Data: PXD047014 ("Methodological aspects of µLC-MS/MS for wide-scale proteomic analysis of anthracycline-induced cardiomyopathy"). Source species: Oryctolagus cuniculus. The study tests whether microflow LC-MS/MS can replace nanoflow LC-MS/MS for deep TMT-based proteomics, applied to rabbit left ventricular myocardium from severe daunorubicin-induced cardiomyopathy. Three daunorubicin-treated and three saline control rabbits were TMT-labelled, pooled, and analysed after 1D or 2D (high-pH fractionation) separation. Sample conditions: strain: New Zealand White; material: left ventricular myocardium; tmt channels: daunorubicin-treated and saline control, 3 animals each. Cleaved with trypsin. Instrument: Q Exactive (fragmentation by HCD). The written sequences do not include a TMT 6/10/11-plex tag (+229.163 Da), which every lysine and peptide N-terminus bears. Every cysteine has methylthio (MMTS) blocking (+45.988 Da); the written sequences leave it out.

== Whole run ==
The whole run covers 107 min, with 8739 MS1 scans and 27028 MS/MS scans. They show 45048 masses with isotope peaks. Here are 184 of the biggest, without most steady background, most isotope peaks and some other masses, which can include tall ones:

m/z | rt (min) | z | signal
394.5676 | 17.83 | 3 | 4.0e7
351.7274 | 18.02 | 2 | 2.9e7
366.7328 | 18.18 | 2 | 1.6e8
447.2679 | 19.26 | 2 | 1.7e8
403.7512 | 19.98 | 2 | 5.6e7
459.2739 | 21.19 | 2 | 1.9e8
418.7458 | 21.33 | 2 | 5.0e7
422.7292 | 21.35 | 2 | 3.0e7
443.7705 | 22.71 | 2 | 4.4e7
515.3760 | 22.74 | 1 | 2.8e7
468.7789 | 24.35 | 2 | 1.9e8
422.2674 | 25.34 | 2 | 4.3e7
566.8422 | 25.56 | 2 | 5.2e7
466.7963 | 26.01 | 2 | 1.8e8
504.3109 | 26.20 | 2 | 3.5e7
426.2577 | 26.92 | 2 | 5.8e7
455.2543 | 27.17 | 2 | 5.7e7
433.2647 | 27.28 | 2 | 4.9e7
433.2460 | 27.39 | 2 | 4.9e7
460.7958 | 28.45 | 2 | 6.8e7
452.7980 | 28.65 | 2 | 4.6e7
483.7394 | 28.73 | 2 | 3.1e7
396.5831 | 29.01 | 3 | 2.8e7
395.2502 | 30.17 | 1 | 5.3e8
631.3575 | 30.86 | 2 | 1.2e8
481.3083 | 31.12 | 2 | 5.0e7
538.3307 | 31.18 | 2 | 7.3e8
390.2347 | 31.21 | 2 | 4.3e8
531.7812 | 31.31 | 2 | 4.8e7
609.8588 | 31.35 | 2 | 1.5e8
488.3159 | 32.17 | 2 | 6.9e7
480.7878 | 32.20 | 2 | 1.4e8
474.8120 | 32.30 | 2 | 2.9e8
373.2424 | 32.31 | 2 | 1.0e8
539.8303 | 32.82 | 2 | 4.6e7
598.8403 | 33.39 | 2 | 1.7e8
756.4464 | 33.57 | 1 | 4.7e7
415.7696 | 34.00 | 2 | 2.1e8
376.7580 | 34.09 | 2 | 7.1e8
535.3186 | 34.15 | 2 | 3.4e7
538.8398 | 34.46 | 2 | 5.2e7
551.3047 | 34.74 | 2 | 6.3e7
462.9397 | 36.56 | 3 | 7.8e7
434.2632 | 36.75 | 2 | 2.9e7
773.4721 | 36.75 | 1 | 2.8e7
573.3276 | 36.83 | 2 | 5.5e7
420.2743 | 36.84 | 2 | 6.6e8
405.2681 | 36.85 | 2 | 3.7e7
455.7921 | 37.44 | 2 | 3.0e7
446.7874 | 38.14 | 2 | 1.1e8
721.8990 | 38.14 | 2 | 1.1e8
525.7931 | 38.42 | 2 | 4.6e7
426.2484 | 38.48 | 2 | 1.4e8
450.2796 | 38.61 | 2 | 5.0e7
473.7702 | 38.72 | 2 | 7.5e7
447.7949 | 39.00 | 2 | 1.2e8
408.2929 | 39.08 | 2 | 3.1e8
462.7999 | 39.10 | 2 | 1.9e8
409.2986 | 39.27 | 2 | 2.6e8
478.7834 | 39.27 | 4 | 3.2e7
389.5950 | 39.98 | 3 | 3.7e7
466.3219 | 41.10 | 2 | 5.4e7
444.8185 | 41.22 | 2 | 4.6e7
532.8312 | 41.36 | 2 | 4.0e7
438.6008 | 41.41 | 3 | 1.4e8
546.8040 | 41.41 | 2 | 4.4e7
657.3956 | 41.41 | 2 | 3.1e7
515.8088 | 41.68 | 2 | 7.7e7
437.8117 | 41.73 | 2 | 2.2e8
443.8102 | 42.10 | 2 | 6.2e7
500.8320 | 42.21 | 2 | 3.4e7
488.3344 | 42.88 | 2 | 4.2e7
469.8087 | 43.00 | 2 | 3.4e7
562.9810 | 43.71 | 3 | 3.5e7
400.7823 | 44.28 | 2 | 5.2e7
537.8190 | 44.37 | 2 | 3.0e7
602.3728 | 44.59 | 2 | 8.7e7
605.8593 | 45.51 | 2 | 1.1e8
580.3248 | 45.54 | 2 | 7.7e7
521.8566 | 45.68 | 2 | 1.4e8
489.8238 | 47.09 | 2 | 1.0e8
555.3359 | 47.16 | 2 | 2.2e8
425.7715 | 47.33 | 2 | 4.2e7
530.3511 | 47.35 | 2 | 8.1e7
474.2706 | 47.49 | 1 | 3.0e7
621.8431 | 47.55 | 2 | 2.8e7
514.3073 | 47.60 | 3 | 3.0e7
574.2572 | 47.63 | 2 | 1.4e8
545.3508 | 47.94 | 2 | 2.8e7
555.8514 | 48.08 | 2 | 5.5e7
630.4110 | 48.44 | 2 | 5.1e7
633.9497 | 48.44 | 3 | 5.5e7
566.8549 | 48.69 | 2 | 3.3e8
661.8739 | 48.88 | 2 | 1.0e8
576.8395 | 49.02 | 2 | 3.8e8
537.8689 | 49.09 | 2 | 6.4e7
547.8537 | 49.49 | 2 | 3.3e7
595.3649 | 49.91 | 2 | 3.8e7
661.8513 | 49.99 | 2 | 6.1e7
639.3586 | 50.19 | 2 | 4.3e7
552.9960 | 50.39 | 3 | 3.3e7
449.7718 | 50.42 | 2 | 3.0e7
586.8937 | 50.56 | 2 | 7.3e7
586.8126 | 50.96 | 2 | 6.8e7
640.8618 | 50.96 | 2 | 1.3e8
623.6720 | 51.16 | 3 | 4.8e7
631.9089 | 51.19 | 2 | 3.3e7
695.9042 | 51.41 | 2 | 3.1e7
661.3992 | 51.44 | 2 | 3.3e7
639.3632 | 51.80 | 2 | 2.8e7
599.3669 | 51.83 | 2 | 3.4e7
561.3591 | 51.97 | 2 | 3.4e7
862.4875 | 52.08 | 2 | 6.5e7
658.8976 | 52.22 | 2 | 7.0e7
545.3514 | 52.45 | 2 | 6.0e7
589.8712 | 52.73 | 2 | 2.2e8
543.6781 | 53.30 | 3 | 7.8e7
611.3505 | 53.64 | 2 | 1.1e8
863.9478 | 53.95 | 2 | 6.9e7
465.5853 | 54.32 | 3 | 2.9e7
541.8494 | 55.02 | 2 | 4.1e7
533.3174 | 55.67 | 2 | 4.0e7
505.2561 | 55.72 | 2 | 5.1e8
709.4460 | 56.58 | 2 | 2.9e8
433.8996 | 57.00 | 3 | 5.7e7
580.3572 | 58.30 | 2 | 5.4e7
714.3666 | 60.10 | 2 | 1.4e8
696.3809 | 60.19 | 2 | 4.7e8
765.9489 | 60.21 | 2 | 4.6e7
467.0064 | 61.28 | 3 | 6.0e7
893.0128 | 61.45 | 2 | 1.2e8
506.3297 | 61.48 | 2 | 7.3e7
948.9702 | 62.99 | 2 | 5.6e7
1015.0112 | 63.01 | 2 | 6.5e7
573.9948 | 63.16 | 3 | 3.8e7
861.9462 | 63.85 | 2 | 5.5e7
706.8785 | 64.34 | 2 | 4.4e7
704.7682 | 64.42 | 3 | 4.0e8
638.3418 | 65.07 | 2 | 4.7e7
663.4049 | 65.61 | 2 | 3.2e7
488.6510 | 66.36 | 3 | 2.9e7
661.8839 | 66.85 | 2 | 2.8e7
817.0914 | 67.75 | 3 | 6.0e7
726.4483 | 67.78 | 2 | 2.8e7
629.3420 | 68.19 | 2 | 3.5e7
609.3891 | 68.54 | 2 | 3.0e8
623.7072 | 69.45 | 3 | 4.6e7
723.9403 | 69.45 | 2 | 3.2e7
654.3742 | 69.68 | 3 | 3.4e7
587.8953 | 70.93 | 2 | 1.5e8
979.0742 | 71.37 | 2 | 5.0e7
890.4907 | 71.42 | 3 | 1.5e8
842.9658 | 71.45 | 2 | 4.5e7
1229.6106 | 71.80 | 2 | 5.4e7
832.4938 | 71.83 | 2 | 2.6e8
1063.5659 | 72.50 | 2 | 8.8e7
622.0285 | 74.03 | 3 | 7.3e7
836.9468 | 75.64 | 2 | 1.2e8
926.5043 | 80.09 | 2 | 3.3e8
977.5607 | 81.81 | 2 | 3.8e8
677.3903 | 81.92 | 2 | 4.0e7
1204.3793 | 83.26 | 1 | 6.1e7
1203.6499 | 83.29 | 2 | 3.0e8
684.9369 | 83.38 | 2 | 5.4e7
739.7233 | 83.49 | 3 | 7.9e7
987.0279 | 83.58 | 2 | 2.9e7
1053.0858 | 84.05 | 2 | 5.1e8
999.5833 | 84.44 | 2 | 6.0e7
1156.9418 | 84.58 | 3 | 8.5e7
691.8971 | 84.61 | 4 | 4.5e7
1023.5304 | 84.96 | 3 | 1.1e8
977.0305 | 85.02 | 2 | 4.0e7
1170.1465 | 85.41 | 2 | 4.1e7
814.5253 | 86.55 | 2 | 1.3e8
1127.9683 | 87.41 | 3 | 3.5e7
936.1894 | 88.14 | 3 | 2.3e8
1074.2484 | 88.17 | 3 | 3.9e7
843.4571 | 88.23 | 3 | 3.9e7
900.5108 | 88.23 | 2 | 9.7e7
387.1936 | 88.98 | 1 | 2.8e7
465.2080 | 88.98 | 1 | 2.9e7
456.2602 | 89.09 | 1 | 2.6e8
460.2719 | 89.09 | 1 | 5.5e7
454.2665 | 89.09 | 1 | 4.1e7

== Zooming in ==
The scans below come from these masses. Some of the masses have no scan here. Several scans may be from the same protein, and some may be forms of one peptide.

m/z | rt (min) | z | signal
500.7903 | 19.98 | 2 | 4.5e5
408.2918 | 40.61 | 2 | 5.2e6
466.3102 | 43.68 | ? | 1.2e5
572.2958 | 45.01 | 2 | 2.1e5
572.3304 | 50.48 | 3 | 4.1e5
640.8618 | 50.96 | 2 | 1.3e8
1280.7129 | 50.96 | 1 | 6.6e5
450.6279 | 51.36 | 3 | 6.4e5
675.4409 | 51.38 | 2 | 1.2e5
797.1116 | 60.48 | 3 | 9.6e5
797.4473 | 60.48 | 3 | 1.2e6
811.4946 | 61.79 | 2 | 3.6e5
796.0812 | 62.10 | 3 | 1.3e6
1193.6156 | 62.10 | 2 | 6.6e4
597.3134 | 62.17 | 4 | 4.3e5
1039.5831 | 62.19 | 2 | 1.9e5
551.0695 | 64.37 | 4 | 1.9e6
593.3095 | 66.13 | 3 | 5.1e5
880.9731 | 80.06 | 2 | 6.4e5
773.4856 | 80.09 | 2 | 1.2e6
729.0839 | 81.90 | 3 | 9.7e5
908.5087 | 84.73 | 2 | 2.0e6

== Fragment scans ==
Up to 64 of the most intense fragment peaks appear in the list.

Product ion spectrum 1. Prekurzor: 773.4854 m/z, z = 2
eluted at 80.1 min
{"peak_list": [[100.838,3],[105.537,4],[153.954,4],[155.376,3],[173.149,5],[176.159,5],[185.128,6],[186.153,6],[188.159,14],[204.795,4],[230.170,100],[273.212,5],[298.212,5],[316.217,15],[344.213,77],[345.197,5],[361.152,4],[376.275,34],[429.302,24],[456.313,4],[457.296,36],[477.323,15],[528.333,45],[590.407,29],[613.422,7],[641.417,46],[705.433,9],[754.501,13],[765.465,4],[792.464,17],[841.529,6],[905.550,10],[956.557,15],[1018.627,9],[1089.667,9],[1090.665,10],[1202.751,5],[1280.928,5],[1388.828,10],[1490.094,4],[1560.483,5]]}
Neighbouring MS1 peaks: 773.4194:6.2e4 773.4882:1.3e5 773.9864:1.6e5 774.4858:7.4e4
Assignment: NIALLSDLTK (firm, 99%)
Ion assignments: internal IA (185.128); tag ion (230.170); internal IAL (298.212); a1 (316.217); b1 (344.213); y1 (376.275); a2 (429.302); b2 (457.296); y2 (477.323); b3 (528.333); y3 (590.407); a4 (613.422); b4 (641.417); y4 (705.433); b5 (754.501); y5 (792.464); b6 (841.529); y6 (905.550); b7 (956.557); y7 (1018.627); y8 (1089.667); y8 13C (1090.665); y9 (1202.751)

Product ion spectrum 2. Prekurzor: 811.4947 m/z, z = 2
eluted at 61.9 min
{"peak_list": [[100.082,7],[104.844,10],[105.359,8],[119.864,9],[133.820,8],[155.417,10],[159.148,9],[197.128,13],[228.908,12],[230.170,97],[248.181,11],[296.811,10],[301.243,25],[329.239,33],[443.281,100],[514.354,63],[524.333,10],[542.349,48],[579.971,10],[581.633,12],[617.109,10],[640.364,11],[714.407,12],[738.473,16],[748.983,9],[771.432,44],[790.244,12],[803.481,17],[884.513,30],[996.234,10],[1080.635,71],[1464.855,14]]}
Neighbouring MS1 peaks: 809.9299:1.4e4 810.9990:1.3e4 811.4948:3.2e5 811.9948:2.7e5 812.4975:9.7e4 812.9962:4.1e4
Assignment: VNVPVIGGH[Oxidation]AGK (fair, 70%)
Ion assignments: internal VP (197.128); tag ion (230.170); a1 (301.243); b1 (329.239); b2 (443.281); a3 (514.354); b3 (542.349); y4-NH3 (640.364); y5 (714.407); b5 (738.473); y6 (771.432); y7 (884.513); y9 (1080.635)

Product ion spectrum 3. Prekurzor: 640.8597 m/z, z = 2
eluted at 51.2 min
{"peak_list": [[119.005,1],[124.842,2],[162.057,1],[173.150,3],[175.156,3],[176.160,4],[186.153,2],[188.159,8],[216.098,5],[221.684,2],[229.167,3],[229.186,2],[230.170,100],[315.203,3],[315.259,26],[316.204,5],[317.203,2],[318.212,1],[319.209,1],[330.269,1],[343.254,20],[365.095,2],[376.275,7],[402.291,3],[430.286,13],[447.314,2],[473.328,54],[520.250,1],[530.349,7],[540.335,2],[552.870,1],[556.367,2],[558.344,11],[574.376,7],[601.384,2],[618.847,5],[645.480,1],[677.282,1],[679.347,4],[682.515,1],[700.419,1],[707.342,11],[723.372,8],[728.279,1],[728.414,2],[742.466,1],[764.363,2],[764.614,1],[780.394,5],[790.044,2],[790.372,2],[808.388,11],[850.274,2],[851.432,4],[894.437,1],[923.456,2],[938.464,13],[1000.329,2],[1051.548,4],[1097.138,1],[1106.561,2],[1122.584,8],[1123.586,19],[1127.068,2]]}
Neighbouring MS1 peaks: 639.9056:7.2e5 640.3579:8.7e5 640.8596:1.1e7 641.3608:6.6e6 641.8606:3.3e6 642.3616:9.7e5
Assignment: ISQCTPK (firm, 99%)
Ion assignments: internal SQ (216.098); tag ion (230.170); a1 (315.259); b1 (343.254); internal SQC (365.095); y1 (376.275); a2 (402.291); b2 (430.286); y2 (473.328); a3 (530.349); b3-H2O (540.335); y3-H2O (556.367); b3 (558.344); y3 (574.376); a4 (679.347); b4 (707.342); y4 (723.372); a5 (780.394); b5-H2O (790.372); b5 (808.388); y5 (851.432); y6 (938.464)

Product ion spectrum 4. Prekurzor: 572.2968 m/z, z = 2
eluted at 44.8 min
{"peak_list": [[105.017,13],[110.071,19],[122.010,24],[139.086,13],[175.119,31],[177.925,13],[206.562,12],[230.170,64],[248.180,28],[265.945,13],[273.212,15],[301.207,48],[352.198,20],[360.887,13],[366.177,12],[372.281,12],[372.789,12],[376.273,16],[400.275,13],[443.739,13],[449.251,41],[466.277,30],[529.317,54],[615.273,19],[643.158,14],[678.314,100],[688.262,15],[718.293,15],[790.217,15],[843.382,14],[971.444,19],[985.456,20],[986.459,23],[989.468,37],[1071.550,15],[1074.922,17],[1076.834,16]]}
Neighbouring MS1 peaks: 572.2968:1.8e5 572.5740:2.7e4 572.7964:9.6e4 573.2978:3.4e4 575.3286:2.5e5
Assignment: AVECPPPR (firm, 99%)
Ion assignments: y1 (175.119); tag ion (230.170); a1 (273.212); b1 (301.207); y3-NH3 (352.198); a2 (372.281); b2 (400.275); y4-NH3 (449.251); y4 (466.277); b3 (529.317); y5 (615.273); b4 (678.314); y7 (843.382)

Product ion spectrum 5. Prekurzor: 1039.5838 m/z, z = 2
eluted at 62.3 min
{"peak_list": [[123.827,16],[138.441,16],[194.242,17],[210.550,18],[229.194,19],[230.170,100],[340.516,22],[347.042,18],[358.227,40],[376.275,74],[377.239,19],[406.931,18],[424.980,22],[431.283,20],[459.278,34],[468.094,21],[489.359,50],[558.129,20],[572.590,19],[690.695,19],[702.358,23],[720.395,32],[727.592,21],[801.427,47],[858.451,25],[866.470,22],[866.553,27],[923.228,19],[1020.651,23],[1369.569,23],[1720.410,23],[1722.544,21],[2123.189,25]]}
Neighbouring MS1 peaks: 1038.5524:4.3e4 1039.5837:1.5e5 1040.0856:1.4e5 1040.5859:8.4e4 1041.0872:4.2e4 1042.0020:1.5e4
Assignment: QTGEGVGPQEYTLIK (firm, 99%)
Ion assignments: tag ion (230.170); b1 (358.227); y1 (376.275); a2 (431.283); b2 (459.278); y2 (489.359); b5 (702.358); b6 (801.427); b7 (858.451); y5 (866.553)

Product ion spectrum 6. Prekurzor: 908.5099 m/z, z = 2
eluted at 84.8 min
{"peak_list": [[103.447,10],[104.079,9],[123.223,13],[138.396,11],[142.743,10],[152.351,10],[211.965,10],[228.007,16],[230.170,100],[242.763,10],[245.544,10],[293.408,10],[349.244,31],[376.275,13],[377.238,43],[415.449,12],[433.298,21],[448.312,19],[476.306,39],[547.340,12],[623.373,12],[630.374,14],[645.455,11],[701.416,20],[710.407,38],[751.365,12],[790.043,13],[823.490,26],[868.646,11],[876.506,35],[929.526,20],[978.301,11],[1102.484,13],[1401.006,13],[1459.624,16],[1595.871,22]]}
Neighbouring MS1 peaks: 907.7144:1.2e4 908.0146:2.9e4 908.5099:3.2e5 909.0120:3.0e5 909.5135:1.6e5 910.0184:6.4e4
Assignment: FVFSLLDAM[Oxidation]NGK (firm, 99%)
Ion assignments: tag ion (230.170); a1 (349.244); y1 (376.275); b1 (377.238); y2 (433.298); a2 (448.312); b2 (476.306); y3 (547.340); b3 (623.373); y4-CH4SO (630.374); y5-CH4SO (701.416); b4 (710.407); b5 (823.490); precursor-CH4SO++ (876.506); y7-CH4SO (929.526)

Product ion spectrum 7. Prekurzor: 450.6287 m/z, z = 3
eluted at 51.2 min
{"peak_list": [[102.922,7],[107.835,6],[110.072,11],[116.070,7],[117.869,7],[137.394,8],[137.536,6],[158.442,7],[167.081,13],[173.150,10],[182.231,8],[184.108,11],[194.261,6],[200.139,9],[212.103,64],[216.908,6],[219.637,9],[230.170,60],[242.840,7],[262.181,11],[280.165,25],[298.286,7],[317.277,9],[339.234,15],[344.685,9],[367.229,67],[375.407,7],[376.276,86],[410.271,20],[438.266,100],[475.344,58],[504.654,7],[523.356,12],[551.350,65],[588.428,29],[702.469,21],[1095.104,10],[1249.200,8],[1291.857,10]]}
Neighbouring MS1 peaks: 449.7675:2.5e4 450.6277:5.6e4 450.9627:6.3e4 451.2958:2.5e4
Assignment: HAIPNLVK (firm, 99%)
Ion assignments: imm H (110.072); internal PN-CO (184.108); internal PN (212.103); b2++ (219.637); tag ion (230.170); a1 (339.234); b1 (367.229); y1 (376.276); a2 (410.271); b2 (438.266); y2 (475.344); a3 (523.356); b3 (551.350); y3 (588.428); y4 (702.469)

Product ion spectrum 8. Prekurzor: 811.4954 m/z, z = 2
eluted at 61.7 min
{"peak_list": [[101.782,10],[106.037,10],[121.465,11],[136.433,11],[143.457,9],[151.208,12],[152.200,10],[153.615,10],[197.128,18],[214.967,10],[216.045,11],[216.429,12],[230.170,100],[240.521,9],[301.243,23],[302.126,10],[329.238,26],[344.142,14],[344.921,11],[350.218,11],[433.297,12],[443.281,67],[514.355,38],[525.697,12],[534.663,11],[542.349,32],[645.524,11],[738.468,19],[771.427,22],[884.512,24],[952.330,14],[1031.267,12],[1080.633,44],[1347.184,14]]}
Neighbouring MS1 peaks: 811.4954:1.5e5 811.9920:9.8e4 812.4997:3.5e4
Assignment: VNVPVIGGH[Oxidation]AGK (fair, 70%)
Ion assignments: internal VP (197.128); tag ion (230.170); a1 (301.243); b1 (329.238); y2 (433.297); b2 (443.281); a3 (514.355); b3 (542.349); b5 (738.468); y6 (771.427); y7 (884.512); y9 (1080.633)

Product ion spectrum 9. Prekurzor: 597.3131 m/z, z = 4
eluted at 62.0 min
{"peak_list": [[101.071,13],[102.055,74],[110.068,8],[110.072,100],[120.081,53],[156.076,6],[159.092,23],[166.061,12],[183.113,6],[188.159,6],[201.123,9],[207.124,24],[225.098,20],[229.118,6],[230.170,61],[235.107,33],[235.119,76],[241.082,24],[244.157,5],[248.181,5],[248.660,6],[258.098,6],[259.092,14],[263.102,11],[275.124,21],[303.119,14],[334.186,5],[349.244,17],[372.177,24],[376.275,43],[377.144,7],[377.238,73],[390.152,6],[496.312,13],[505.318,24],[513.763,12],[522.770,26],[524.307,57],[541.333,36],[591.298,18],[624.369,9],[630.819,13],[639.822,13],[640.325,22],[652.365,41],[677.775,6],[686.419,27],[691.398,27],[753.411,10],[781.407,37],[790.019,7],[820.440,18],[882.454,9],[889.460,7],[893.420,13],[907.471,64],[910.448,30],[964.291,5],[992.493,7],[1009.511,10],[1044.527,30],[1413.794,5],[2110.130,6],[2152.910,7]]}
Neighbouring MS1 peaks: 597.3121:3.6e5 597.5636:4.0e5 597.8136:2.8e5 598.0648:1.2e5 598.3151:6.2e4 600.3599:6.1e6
Assignment: FFQEEVVPHHSEWEK (firm, 99%)
Ion assignments: imm Q (101.071); imm E (102.055); imm H (110.072); imm F (120.081); imm W (159.092); internal EV-CO (201.123); internal PH-CO (207.124); internal HS (225.098); internal EV (229.118); tag ion (230.170); internal PH (235.119); internal EE-H2O (241.082); y2-H2O++ (244.157); internal EE (259.092); internal HH (275.124); internal VPH (334.186); a1 (349.244); internal PHH (372.177); y1 (376.275); b1 (377.238); a2 (496.312); y2 (505.318); y6-H2O++ (513.763); y6++ (522.770); b2 (524.307); y7++ (591.298); a3 (624.369); y8-H2O++ (630.819); y8++ (639.822); b3 (652.365); y3 (691.398); a4 (753.411); b4 (781.407); y4 (820.440); a5 (882.454); y5-H2O (889.460); b5-NH3 (893.420); y5 (907.471); b5 (910.448); b6-NH3 (992.493); b6 (1009.511); y6 (1044.527)

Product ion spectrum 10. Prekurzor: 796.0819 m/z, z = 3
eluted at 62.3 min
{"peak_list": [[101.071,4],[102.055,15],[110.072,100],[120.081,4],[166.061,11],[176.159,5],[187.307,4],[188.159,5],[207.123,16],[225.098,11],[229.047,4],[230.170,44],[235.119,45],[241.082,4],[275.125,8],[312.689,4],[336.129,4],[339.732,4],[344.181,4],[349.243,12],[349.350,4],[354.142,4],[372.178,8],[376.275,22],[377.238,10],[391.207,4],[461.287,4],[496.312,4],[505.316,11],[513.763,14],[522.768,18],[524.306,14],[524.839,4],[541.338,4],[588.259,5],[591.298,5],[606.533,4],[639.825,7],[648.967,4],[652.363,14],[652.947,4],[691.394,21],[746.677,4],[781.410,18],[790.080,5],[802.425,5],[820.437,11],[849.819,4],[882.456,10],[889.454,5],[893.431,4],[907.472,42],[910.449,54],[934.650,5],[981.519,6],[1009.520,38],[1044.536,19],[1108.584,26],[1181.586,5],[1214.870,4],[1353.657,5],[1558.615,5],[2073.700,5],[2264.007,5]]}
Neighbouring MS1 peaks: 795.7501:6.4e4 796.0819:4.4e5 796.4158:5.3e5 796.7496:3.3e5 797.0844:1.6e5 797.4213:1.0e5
Same neutral mass as scan 9, at another charge and at about the same time. Shared peaks include that scan's y2, y3, y4, y5, y6, y6++, y7++ and y8++.
Assignment: FFQEEVVPHHSEWEK (firm, 99%)
Ion assignments: imm Q (101.071); imm E (102.055); imm H (110.072); imm F (120.081); internal PH-CO (207.123); internal HS (225.098); tag ion (230.170); internal PH (235.119); internal HH (275.125); internal HSE-H2O (336.129); a1 (349.243); internal HSE (354.142); internal PHH (372.178); y1 (376.275); b1 (377.238); a2 (496.312); y2 (505.316); y6-H2O++ (513.763); y6++ (522.768); b2 (524.306); y7++ (591.298); y8++ (639.825); b3 (652.363); y3 (691.394); b4 (781.410); precursor-H2O+++ (790.080); y4-H2O (802.425); y4 (820.437); a5 (882.456); y5-H2O (889.454); b5-NH3 (893.431); y5 (907.472); b5 (910.449); a6 (981.519); b6 (1009.520); y6 (1044.536); b7 (1108.584); y7 (1181.586)

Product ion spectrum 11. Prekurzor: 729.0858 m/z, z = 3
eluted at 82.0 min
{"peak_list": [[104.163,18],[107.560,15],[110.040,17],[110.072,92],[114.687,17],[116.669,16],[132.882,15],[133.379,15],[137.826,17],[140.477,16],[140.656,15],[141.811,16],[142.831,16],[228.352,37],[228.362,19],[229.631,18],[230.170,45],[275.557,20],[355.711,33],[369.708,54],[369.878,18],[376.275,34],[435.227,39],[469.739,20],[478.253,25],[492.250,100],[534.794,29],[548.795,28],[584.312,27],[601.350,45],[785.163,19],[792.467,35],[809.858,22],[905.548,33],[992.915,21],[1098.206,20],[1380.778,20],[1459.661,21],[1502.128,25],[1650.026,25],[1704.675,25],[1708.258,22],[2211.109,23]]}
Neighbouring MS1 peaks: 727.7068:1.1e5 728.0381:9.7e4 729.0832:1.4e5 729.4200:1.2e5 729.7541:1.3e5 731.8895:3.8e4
Compared with scan 1, the neutral mass is about 639.28 Da heavier. Shared peaks include scan 1's y1, y5 and y6.
Assignment: SGGLGHMNIALLSDLTK (firm, 99%)
Ion assignments: imm H (110.072); tag ion (230.170); b6++ (369.708); y1 (376.275); b7++ (435.227); b8++ (492.250); b9++ (548.795); b10++ (584.312); b5 (601.350); y5 (792.467); y6 (905.548)

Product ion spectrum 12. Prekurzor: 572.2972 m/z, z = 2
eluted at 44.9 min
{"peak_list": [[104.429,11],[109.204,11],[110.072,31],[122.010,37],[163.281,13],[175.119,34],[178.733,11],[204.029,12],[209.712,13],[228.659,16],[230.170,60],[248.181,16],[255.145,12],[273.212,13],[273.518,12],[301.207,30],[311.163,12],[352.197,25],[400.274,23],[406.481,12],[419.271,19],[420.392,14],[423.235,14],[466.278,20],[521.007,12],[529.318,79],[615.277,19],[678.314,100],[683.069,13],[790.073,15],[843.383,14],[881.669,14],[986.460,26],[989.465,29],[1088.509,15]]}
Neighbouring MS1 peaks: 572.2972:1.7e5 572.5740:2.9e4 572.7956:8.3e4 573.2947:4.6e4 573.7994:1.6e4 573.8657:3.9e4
Same precursor as scan 4 and at about the same time. The peaks in common include scan 4's b1, b2, b3, b4, y1, y4, y5 and y7.
Assignment: AVECPPPR (good, 95%)
Ion assignments: y1 (175.119); tag ion (230.170); y2-NH3 (255.145); a1 (273.212); b1 (301.207); y3-NH3 (352.197); b2 (400.274); y4 (466.278); b3 (529.318); y5 (615.277); b4 (678.314); y7 (843.383)

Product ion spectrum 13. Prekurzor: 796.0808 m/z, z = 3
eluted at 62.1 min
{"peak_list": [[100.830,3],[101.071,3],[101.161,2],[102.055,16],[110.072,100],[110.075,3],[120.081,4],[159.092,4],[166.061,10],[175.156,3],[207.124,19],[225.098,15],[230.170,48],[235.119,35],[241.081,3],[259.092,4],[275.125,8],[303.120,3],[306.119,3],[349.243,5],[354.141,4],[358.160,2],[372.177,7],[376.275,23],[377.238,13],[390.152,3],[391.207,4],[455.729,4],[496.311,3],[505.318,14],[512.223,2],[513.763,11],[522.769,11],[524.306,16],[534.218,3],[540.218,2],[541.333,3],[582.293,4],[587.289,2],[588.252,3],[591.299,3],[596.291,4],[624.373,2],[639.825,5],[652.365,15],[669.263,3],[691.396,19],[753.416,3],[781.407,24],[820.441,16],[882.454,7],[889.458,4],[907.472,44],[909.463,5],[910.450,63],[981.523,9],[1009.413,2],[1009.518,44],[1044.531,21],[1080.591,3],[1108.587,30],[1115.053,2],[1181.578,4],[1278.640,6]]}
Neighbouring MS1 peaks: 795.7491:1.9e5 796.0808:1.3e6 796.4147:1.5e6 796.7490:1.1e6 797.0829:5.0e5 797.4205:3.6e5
The same neutral mass as scan 9, at another charge and at about the same time. Shared peaks include scan 9's y2, y3, y4, y5, y6, y6++, y7++ and y8++.
Assignment: FFQEEVVPHHSEWEK (firm, 99%)
Ion assignments: imm Q (101.071); imm E (102.055); imm H (110.072); imm F (120.081); imm W (159.092); internal PH-CO (207.124); internal HS (225.098); tag ion (230.170); internal PH (235.119); internal EE-H2O (241.081); internal EE (259.092); internal HH (275.125); a1 (349.243); internal HSE (354.141); internal EEV (358.160); internal PHH (372.177); y1 (376.275); b1 (377.238); a2 (496.311); y2 (505.318); y6-H2O++ (513.763); y6++ (522.769); b2 (524.306); internal FQEE (534.218); internal HSEW (540.218); y7-H2O++ (582.293); internal PHHSE (588.252); y7++ (591.299); a3 (624.373); y8++ (639.825); b3 (652.365); y3 (691.396); a4 (753.416); b4 (781.407); y4 (820.441); a5 (882.454); y5-H2O (889.458); y5 (907.472); b5 (910.450); a6 (981.523); b6 (1009.518); y6 (1044.531); a7 (1080.591); b7 (1108.587); y7 (1181.578); y8 (1278.640)

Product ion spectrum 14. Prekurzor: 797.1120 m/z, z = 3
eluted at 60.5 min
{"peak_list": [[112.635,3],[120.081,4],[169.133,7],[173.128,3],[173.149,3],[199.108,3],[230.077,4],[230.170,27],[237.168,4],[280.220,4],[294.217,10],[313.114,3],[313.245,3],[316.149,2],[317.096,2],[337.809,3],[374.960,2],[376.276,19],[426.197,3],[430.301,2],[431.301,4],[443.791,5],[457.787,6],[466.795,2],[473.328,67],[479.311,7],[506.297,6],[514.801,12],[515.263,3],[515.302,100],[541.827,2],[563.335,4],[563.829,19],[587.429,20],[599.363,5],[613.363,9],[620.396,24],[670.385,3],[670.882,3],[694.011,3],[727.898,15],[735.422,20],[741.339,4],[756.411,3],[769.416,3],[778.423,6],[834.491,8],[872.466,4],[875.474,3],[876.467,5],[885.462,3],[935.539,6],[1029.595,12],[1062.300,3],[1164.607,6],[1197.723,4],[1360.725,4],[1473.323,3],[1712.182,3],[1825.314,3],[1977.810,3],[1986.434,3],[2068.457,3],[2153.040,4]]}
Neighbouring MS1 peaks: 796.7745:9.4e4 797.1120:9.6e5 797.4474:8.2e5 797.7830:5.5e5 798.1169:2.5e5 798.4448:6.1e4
Assignment: KPTEDPVNDTVDFPK (firm, 99%)
Ion assignments: imm F (120.081); internal PT (199.108); internal ND (230.077); tag ion (230.170); y2++ (237.168); b1++ (294.217); internal DTV (316.149); y1 (376.276); internal DPVN (426.197); b4++ (457.787); y2 (473.328); b5-H2O++ (506.297); b5++ (515.302); b6++ (563.829); b1 (587.429); b7++ (613.363); y3 (620.396); b8++ (670.385); b8++ 13C (670.882); b9++ (727.898); y4 (735.422); b10-H2O++ (769.416); b10++ (778.423); y5 (834.491); b12-H2O++ (876.467); b12++ (885.462); y6 (935.539); b5 (1029.595); y8 (1164.607); y10 (1360.725)

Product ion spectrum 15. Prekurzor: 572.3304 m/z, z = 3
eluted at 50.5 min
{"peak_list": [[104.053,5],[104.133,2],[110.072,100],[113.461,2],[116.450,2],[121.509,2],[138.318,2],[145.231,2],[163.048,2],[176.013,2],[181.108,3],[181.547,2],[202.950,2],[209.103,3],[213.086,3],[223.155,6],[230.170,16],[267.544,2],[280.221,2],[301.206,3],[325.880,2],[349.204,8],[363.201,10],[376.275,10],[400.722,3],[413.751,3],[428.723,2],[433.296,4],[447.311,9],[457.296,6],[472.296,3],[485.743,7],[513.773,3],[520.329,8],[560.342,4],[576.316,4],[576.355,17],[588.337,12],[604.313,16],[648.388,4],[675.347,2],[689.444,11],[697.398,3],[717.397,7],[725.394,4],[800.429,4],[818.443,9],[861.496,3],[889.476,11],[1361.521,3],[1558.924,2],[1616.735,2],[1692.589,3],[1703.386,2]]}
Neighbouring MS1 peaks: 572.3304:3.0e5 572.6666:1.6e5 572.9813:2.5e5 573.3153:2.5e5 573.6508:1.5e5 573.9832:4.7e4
Assignment: ASSEITAHLEAK (firm, 99%)
Ion assignments: imm H (110.072); internal AH-CO (181.108); internal AH (209.103); tag ion (230.170); b1 (301.206); y1 (376.275); y5++ (413.751); y2 (447.311); b8++ (513.773); a4 (576.316); y3 (576.355); b4 (604.313); y4 (689.444); b5 (717.397); b6-H2O (800.429); b6 (818.443); b7 (889.476)

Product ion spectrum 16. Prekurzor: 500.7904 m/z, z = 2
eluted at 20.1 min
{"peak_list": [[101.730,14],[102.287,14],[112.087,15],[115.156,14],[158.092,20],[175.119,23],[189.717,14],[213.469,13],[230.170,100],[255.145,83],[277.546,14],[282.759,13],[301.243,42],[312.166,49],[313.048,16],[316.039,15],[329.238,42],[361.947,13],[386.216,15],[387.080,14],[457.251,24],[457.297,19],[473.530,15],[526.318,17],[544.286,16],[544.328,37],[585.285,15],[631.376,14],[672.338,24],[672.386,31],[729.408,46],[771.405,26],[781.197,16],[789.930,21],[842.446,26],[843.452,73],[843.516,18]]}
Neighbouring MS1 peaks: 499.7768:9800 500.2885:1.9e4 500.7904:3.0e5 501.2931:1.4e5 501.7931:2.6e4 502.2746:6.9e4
Assignment: VQSAGGPR (firm, 99%)
Ion assignments: imm R-NH3 (112.087); y1-NH3 (158.092); y1 (175.119); tag ion (230.170); y2-NH3 (255.145); a1 (301.243); y3-NH3 (312.166); b1 (329.238); y4 (386.216); y5 (457.251); b2 (457.297); b3-H2O (526.318); y6 (544.286); b3 (544.328); y7 (672.338); b5 (672.386); b6 (729.408)

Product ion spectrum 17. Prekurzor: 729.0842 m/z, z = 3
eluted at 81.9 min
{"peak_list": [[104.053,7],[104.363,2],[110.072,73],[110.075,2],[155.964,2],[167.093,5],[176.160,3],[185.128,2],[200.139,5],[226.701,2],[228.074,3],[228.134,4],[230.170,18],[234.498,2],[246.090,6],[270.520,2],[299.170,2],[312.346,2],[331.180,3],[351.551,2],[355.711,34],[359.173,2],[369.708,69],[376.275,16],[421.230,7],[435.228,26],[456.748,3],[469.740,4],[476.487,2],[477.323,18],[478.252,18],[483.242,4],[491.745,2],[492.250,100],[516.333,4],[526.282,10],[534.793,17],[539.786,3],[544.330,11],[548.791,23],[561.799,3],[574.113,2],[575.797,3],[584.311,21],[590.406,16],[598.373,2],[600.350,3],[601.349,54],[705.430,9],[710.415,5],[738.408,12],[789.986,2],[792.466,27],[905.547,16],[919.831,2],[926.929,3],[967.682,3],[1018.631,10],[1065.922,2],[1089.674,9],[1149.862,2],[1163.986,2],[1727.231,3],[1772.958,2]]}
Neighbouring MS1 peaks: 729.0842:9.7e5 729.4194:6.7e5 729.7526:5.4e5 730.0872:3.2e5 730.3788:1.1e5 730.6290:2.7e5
The same precursor as scan 11 and at about the same time. The peaks in common include scan 11's b6++, b7++, b8++, b9++, b10++, y1, y5 and y6.
Assignment: SGGLGHMNIALLSDLTK (firm, 99%)
Ion assignments: imm M (104.053); imm H (110.072); internal IA (185.128); internal NI-CO (200.139); internal NI (228.134); tag ion (230.170); internal MN (246.090); internal NIA (299.170); internal MNI (359.173); b6++ (369.708); y1 (376.275); b7++ (435.228); y2 (477.323); b8-H2O++ (483.242); b8++ (492.250); a4 (516.333); b9-H2O++ (539.786); b4 (544.330); b9++ (548.791); b10-NH3++ (575.797); b10++ (584.311); y3 (590.406); b5 (601.349); y4 (705.430); a6 (710.415); b6 (738.408); y5 (792.466); y6 (905.547); y7 (1018.631); y8 (1089.674)

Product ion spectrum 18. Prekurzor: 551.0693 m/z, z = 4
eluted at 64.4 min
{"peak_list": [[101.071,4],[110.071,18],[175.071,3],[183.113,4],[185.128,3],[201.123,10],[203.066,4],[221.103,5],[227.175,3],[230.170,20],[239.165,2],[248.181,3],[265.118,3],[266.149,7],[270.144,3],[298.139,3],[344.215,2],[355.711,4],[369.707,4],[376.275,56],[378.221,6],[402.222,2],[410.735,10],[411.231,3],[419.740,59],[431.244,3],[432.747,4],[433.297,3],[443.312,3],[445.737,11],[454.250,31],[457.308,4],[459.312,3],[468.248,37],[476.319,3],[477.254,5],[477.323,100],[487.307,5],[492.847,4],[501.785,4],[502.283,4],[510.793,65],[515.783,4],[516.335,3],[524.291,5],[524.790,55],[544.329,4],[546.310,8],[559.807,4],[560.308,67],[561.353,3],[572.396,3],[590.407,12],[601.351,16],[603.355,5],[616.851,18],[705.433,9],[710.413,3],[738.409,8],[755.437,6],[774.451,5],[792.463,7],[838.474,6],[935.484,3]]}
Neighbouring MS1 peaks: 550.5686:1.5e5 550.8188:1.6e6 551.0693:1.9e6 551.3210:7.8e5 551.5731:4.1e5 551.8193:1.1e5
Relative to scan 11, this peptide measures about 16.01 Da heavier. The peaks in common include scan 11's b5, b6++, y1 and y5.
Assignment: SGGLGHM[Oxidation]NIALLSDLTK (good, 90%)
Ion assignments: imm H (110.071); tag ion (230.170); y2++ (239.165); y4-H2O++ (344.215); b6++ (369.707); y1 (376.275); b3 (431.244); y2-H2O (459.312); y2 (477.323); a4 (516.335); b4 (544.329); y3-H2O (572.396); y3 (590.407); b5 (601.351); y4 (705.433); a6 (710.413); b6 (738.409); y5-H2O (774.451); y5 (792.463); b8-CH4SO (935.484)

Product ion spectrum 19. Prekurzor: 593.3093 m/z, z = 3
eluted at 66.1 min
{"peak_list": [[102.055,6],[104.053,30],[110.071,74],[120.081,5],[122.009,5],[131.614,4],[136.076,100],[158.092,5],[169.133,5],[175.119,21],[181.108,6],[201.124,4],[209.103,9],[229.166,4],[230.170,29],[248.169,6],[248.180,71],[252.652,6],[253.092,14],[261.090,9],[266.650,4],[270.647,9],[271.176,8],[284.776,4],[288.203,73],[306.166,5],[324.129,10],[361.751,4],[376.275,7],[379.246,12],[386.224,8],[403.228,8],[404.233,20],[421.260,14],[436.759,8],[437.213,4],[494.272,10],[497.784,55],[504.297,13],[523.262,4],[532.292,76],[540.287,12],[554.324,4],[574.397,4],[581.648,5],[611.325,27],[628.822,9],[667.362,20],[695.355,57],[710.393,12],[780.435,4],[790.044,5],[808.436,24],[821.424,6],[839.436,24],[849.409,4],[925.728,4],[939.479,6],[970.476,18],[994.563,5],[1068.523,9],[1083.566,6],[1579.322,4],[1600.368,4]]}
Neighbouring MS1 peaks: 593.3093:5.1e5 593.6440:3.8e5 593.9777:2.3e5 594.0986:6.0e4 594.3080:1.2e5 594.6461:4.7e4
Assignment: SSQYLMEVAHDLR (firm, 99%)
Ion assignments: imm E (102.055); imm M (104.053); imm H (110.071); imm Y (136.076); y1-NH3 (158.092); y1 (175.119); internal AH-CO (181.108); internal AH (209.103); tag ion (230.170); internal HD (253.092); internal ME (261.090); y4++ (270.647); y2-NH3 (271.176); y2 (288.203); y5++ (306.166); internal AHD (324.129); b2-H2O (386.224); y3 (403.228); b2 (404.233); internal EVAH (437.213); a3 (504.297); y4-NH3 (523.262); b3 (532.292); y4 (540.287); y5 (611.325); a4 (667.362); b4 (695.355); y6 (710.393); b5 (808.436); y7-H2O (821.424); y7 (839.436); b6 (939.479); y8 (970.476); b7 (1068.523); y9 (1083.566)

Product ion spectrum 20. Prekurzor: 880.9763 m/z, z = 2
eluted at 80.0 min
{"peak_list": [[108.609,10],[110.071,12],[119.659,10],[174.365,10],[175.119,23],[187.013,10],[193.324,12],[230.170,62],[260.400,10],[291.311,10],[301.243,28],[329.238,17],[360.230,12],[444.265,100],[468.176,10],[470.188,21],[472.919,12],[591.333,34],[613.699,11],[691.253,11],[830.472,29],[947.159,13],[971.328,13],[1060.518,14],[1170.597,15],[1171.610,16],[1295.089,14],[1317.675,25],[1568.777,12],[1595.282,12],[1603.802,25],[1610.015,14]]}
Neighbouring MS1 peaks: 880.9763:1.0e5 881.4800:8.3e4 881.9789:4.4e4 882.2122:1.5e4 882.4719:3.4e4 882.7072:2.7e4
Assignment: VDFPQDQ[Deamidated]LAALTGR (fair, 75%)
Ion assignments: y1 (175.119); tag ion (230.170); a1 (301.243); b1 (329.238); b2 (444.265); internal PQDQ[Deamidated] (470.188); b3 (591.333); y8 (830.472); b7 (1060.518); y12 (1317.675)

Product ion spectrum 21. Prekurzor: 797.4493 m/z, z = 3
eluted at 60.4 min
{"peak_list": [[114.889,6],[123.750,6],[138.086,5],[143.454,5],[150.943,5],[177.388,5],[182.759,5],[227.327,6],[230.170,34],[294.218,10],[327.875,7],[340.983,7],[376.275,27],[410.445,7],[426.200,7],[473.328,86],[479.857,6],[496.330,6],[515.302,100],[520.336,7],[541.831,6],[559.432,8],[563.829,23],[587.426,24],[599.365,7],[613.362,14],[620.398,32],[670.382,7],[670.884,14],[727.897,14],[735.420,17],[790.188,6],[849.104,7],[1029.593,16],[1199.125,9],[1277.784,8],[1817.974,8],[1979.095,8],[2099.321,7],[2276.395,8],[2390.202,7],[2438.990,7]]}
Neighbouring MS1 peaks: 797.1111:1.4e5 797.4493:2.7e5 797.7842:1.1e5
Assignment: KPTEDPVNDTVDFPK isolated at M+1 (firm, 99%)
Ion assignments: tag ion (230.170); b1++ (294.218); y1 (376.275); internal DPVN (426.200); y2 (473.328); b5++ (515.302); a1 (559.432); b6++ (563.829); b1 (587.426); b7++ (613.362); y3 (620.398); b8++ (670.382); b8++ 13C (670.884); b9++ (727.897); y4 (735.420); b5 (1029.593)

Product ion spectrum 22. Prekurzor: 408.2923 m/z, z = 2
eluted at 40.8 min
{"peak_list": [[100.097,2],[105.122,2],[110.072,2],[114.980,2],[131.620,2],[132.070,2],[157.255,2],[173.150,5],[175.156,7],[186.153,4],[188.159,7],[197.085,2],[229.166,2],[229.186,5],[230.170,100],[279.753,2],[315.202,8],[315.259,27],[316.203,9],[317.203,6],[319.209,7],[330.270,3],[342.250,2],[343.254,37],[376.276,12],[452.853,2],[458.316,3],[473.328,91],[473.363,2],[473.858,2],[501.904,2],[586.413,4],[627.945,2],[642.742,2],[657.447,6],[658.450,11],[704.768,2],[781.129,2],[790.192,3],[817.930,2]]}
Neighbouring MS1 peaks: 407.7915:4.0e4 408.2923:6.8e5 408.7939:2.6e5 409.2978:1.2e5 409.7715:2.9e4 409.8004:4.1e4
Assignment: no peptide assigned

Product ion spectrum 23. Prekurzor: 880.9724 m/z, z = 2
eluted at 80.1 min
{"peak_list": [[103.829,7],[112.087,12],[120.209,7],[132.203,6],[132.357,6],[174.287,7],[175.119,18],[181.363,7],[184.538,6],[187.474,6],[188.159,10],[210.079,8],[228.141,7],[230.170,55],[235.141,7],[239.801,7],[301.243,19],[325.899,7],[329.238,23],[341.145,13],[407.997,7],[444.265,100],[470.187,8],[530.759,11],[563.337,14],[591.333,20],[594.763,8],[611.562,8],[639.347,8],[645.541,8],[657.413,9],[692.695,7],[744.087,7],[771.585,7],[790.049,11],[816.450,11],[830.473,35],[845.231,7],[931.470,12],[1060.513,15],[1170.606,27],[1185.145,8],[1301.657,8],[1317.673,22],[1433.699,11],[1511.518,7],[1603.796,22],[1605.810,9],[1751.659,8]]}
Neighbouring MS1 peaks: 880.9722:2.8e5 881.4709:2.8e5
Assignment: VDFPQDQ[Deamidated]LAALTGR (firm, 99%)
Ion assignments: imm R-NH3 (112.087); y1 (175.119); tag ion (230.170); a1 (301.243); b1 (329.238); internal PQD (341.145); b2 (444.265); internal PQDQ[Deamidated] (470.187); a3 (563.337); b3 (591.333); b5 (816.450); y8 (830.473); b6 (931.470); b7 (1060.513); y11 (1170.606); y12 (1317.673)

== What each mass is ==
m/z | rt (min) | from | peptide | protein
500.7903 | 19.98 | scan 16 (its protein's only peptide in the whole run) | VQSAGGPR | PPP6R1 (rests on one peptide)
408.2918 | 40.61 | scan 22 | unlabelled | -
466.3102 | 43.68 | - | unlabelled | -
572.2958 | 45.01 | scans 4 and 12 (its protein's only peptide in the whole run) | AVECPPPR | KARS1 (rests on one peptide)
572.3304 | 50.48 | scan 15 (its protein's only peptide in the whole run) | ASSEITAHLEAK | PRUNE2 (rests on one peptide)
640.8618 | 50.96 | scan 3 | ISQCTPK | MDH2
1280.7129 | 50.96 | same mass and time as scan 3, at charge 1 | ISQCTPK | MDH2
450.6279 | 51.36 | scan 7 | HAIPNLVK | CTNND1
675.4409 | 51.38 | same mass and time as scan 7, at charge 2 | HAIPNLVK | CTNND1
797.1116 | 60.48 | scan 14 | KPTEDPVNDTVDFPK | CTNND1
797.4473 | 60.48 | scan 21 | KPTEDPVNDTVDFPK isolated at M+1 | CTNND1
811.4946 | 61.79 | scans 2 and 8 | VNVPVIGGH[Oxidation]AGK (uncertain) | MDH2, if the peptide is right
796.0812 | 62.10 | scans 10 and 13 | FFQEEVVPHHSEWEK | KANSL1L
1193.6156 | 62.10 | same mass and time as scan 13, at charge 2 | FFQEEVVPHHSEWEK | KANSL1L
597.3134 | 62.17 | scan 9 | FFQEEVVPHHSEWEK | KANSL1L
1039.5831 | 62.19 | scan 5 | QTGEGVGPQEYTLIK | LARS1
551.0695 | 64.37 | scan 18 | SGGLGHM[Oxidation]NIALLSDLTK | PRDX3
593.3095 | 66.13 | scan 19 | SSQYLMEVAHDLR | LARS1
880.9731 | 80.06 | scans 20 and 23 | VDFPQDQ[Deamidated]LAALTGR | MDH2
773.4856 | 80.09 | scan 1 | NIALLSDLTK | PRDX3
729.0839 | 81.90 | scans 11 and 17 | SGGLGHMNIALLSDLTK | PRDX3
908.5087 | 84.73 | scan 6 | FVFSLLDAM[Oxidation]NGK | MDH2

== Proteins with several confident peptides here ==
- Scans 1, 11, 17 and 18: 2 peptides of Thioredoxin-dependent peroxide reductase, mitochondrial (PRDX3, A0A5F9C1C3). These scans cover residues 172-188 of its 307 residues.
- Scans 3, 6 and 23: 3 peptides of Malate dehydrogenase (MDH2, U3KMH9). These scans cover residues 209-229 and 258-269 of its 384 residues. Scans 2, 8 and 20 may belong here too.
- Scans 5 and 19: 2 peptides of Leucine--tRNA ligase, cytoplasmic (LARS1, A0A5F9CAC4). These scans cover residues 254-268 and 898-910 of its 1188 residues.
- Scans 7, 14 and 21: 2 peptides of Catenin delta 1 (CTNND1, A0A5F9D429). These scans cover residues 634-648 and 750-757 of its 967 residues.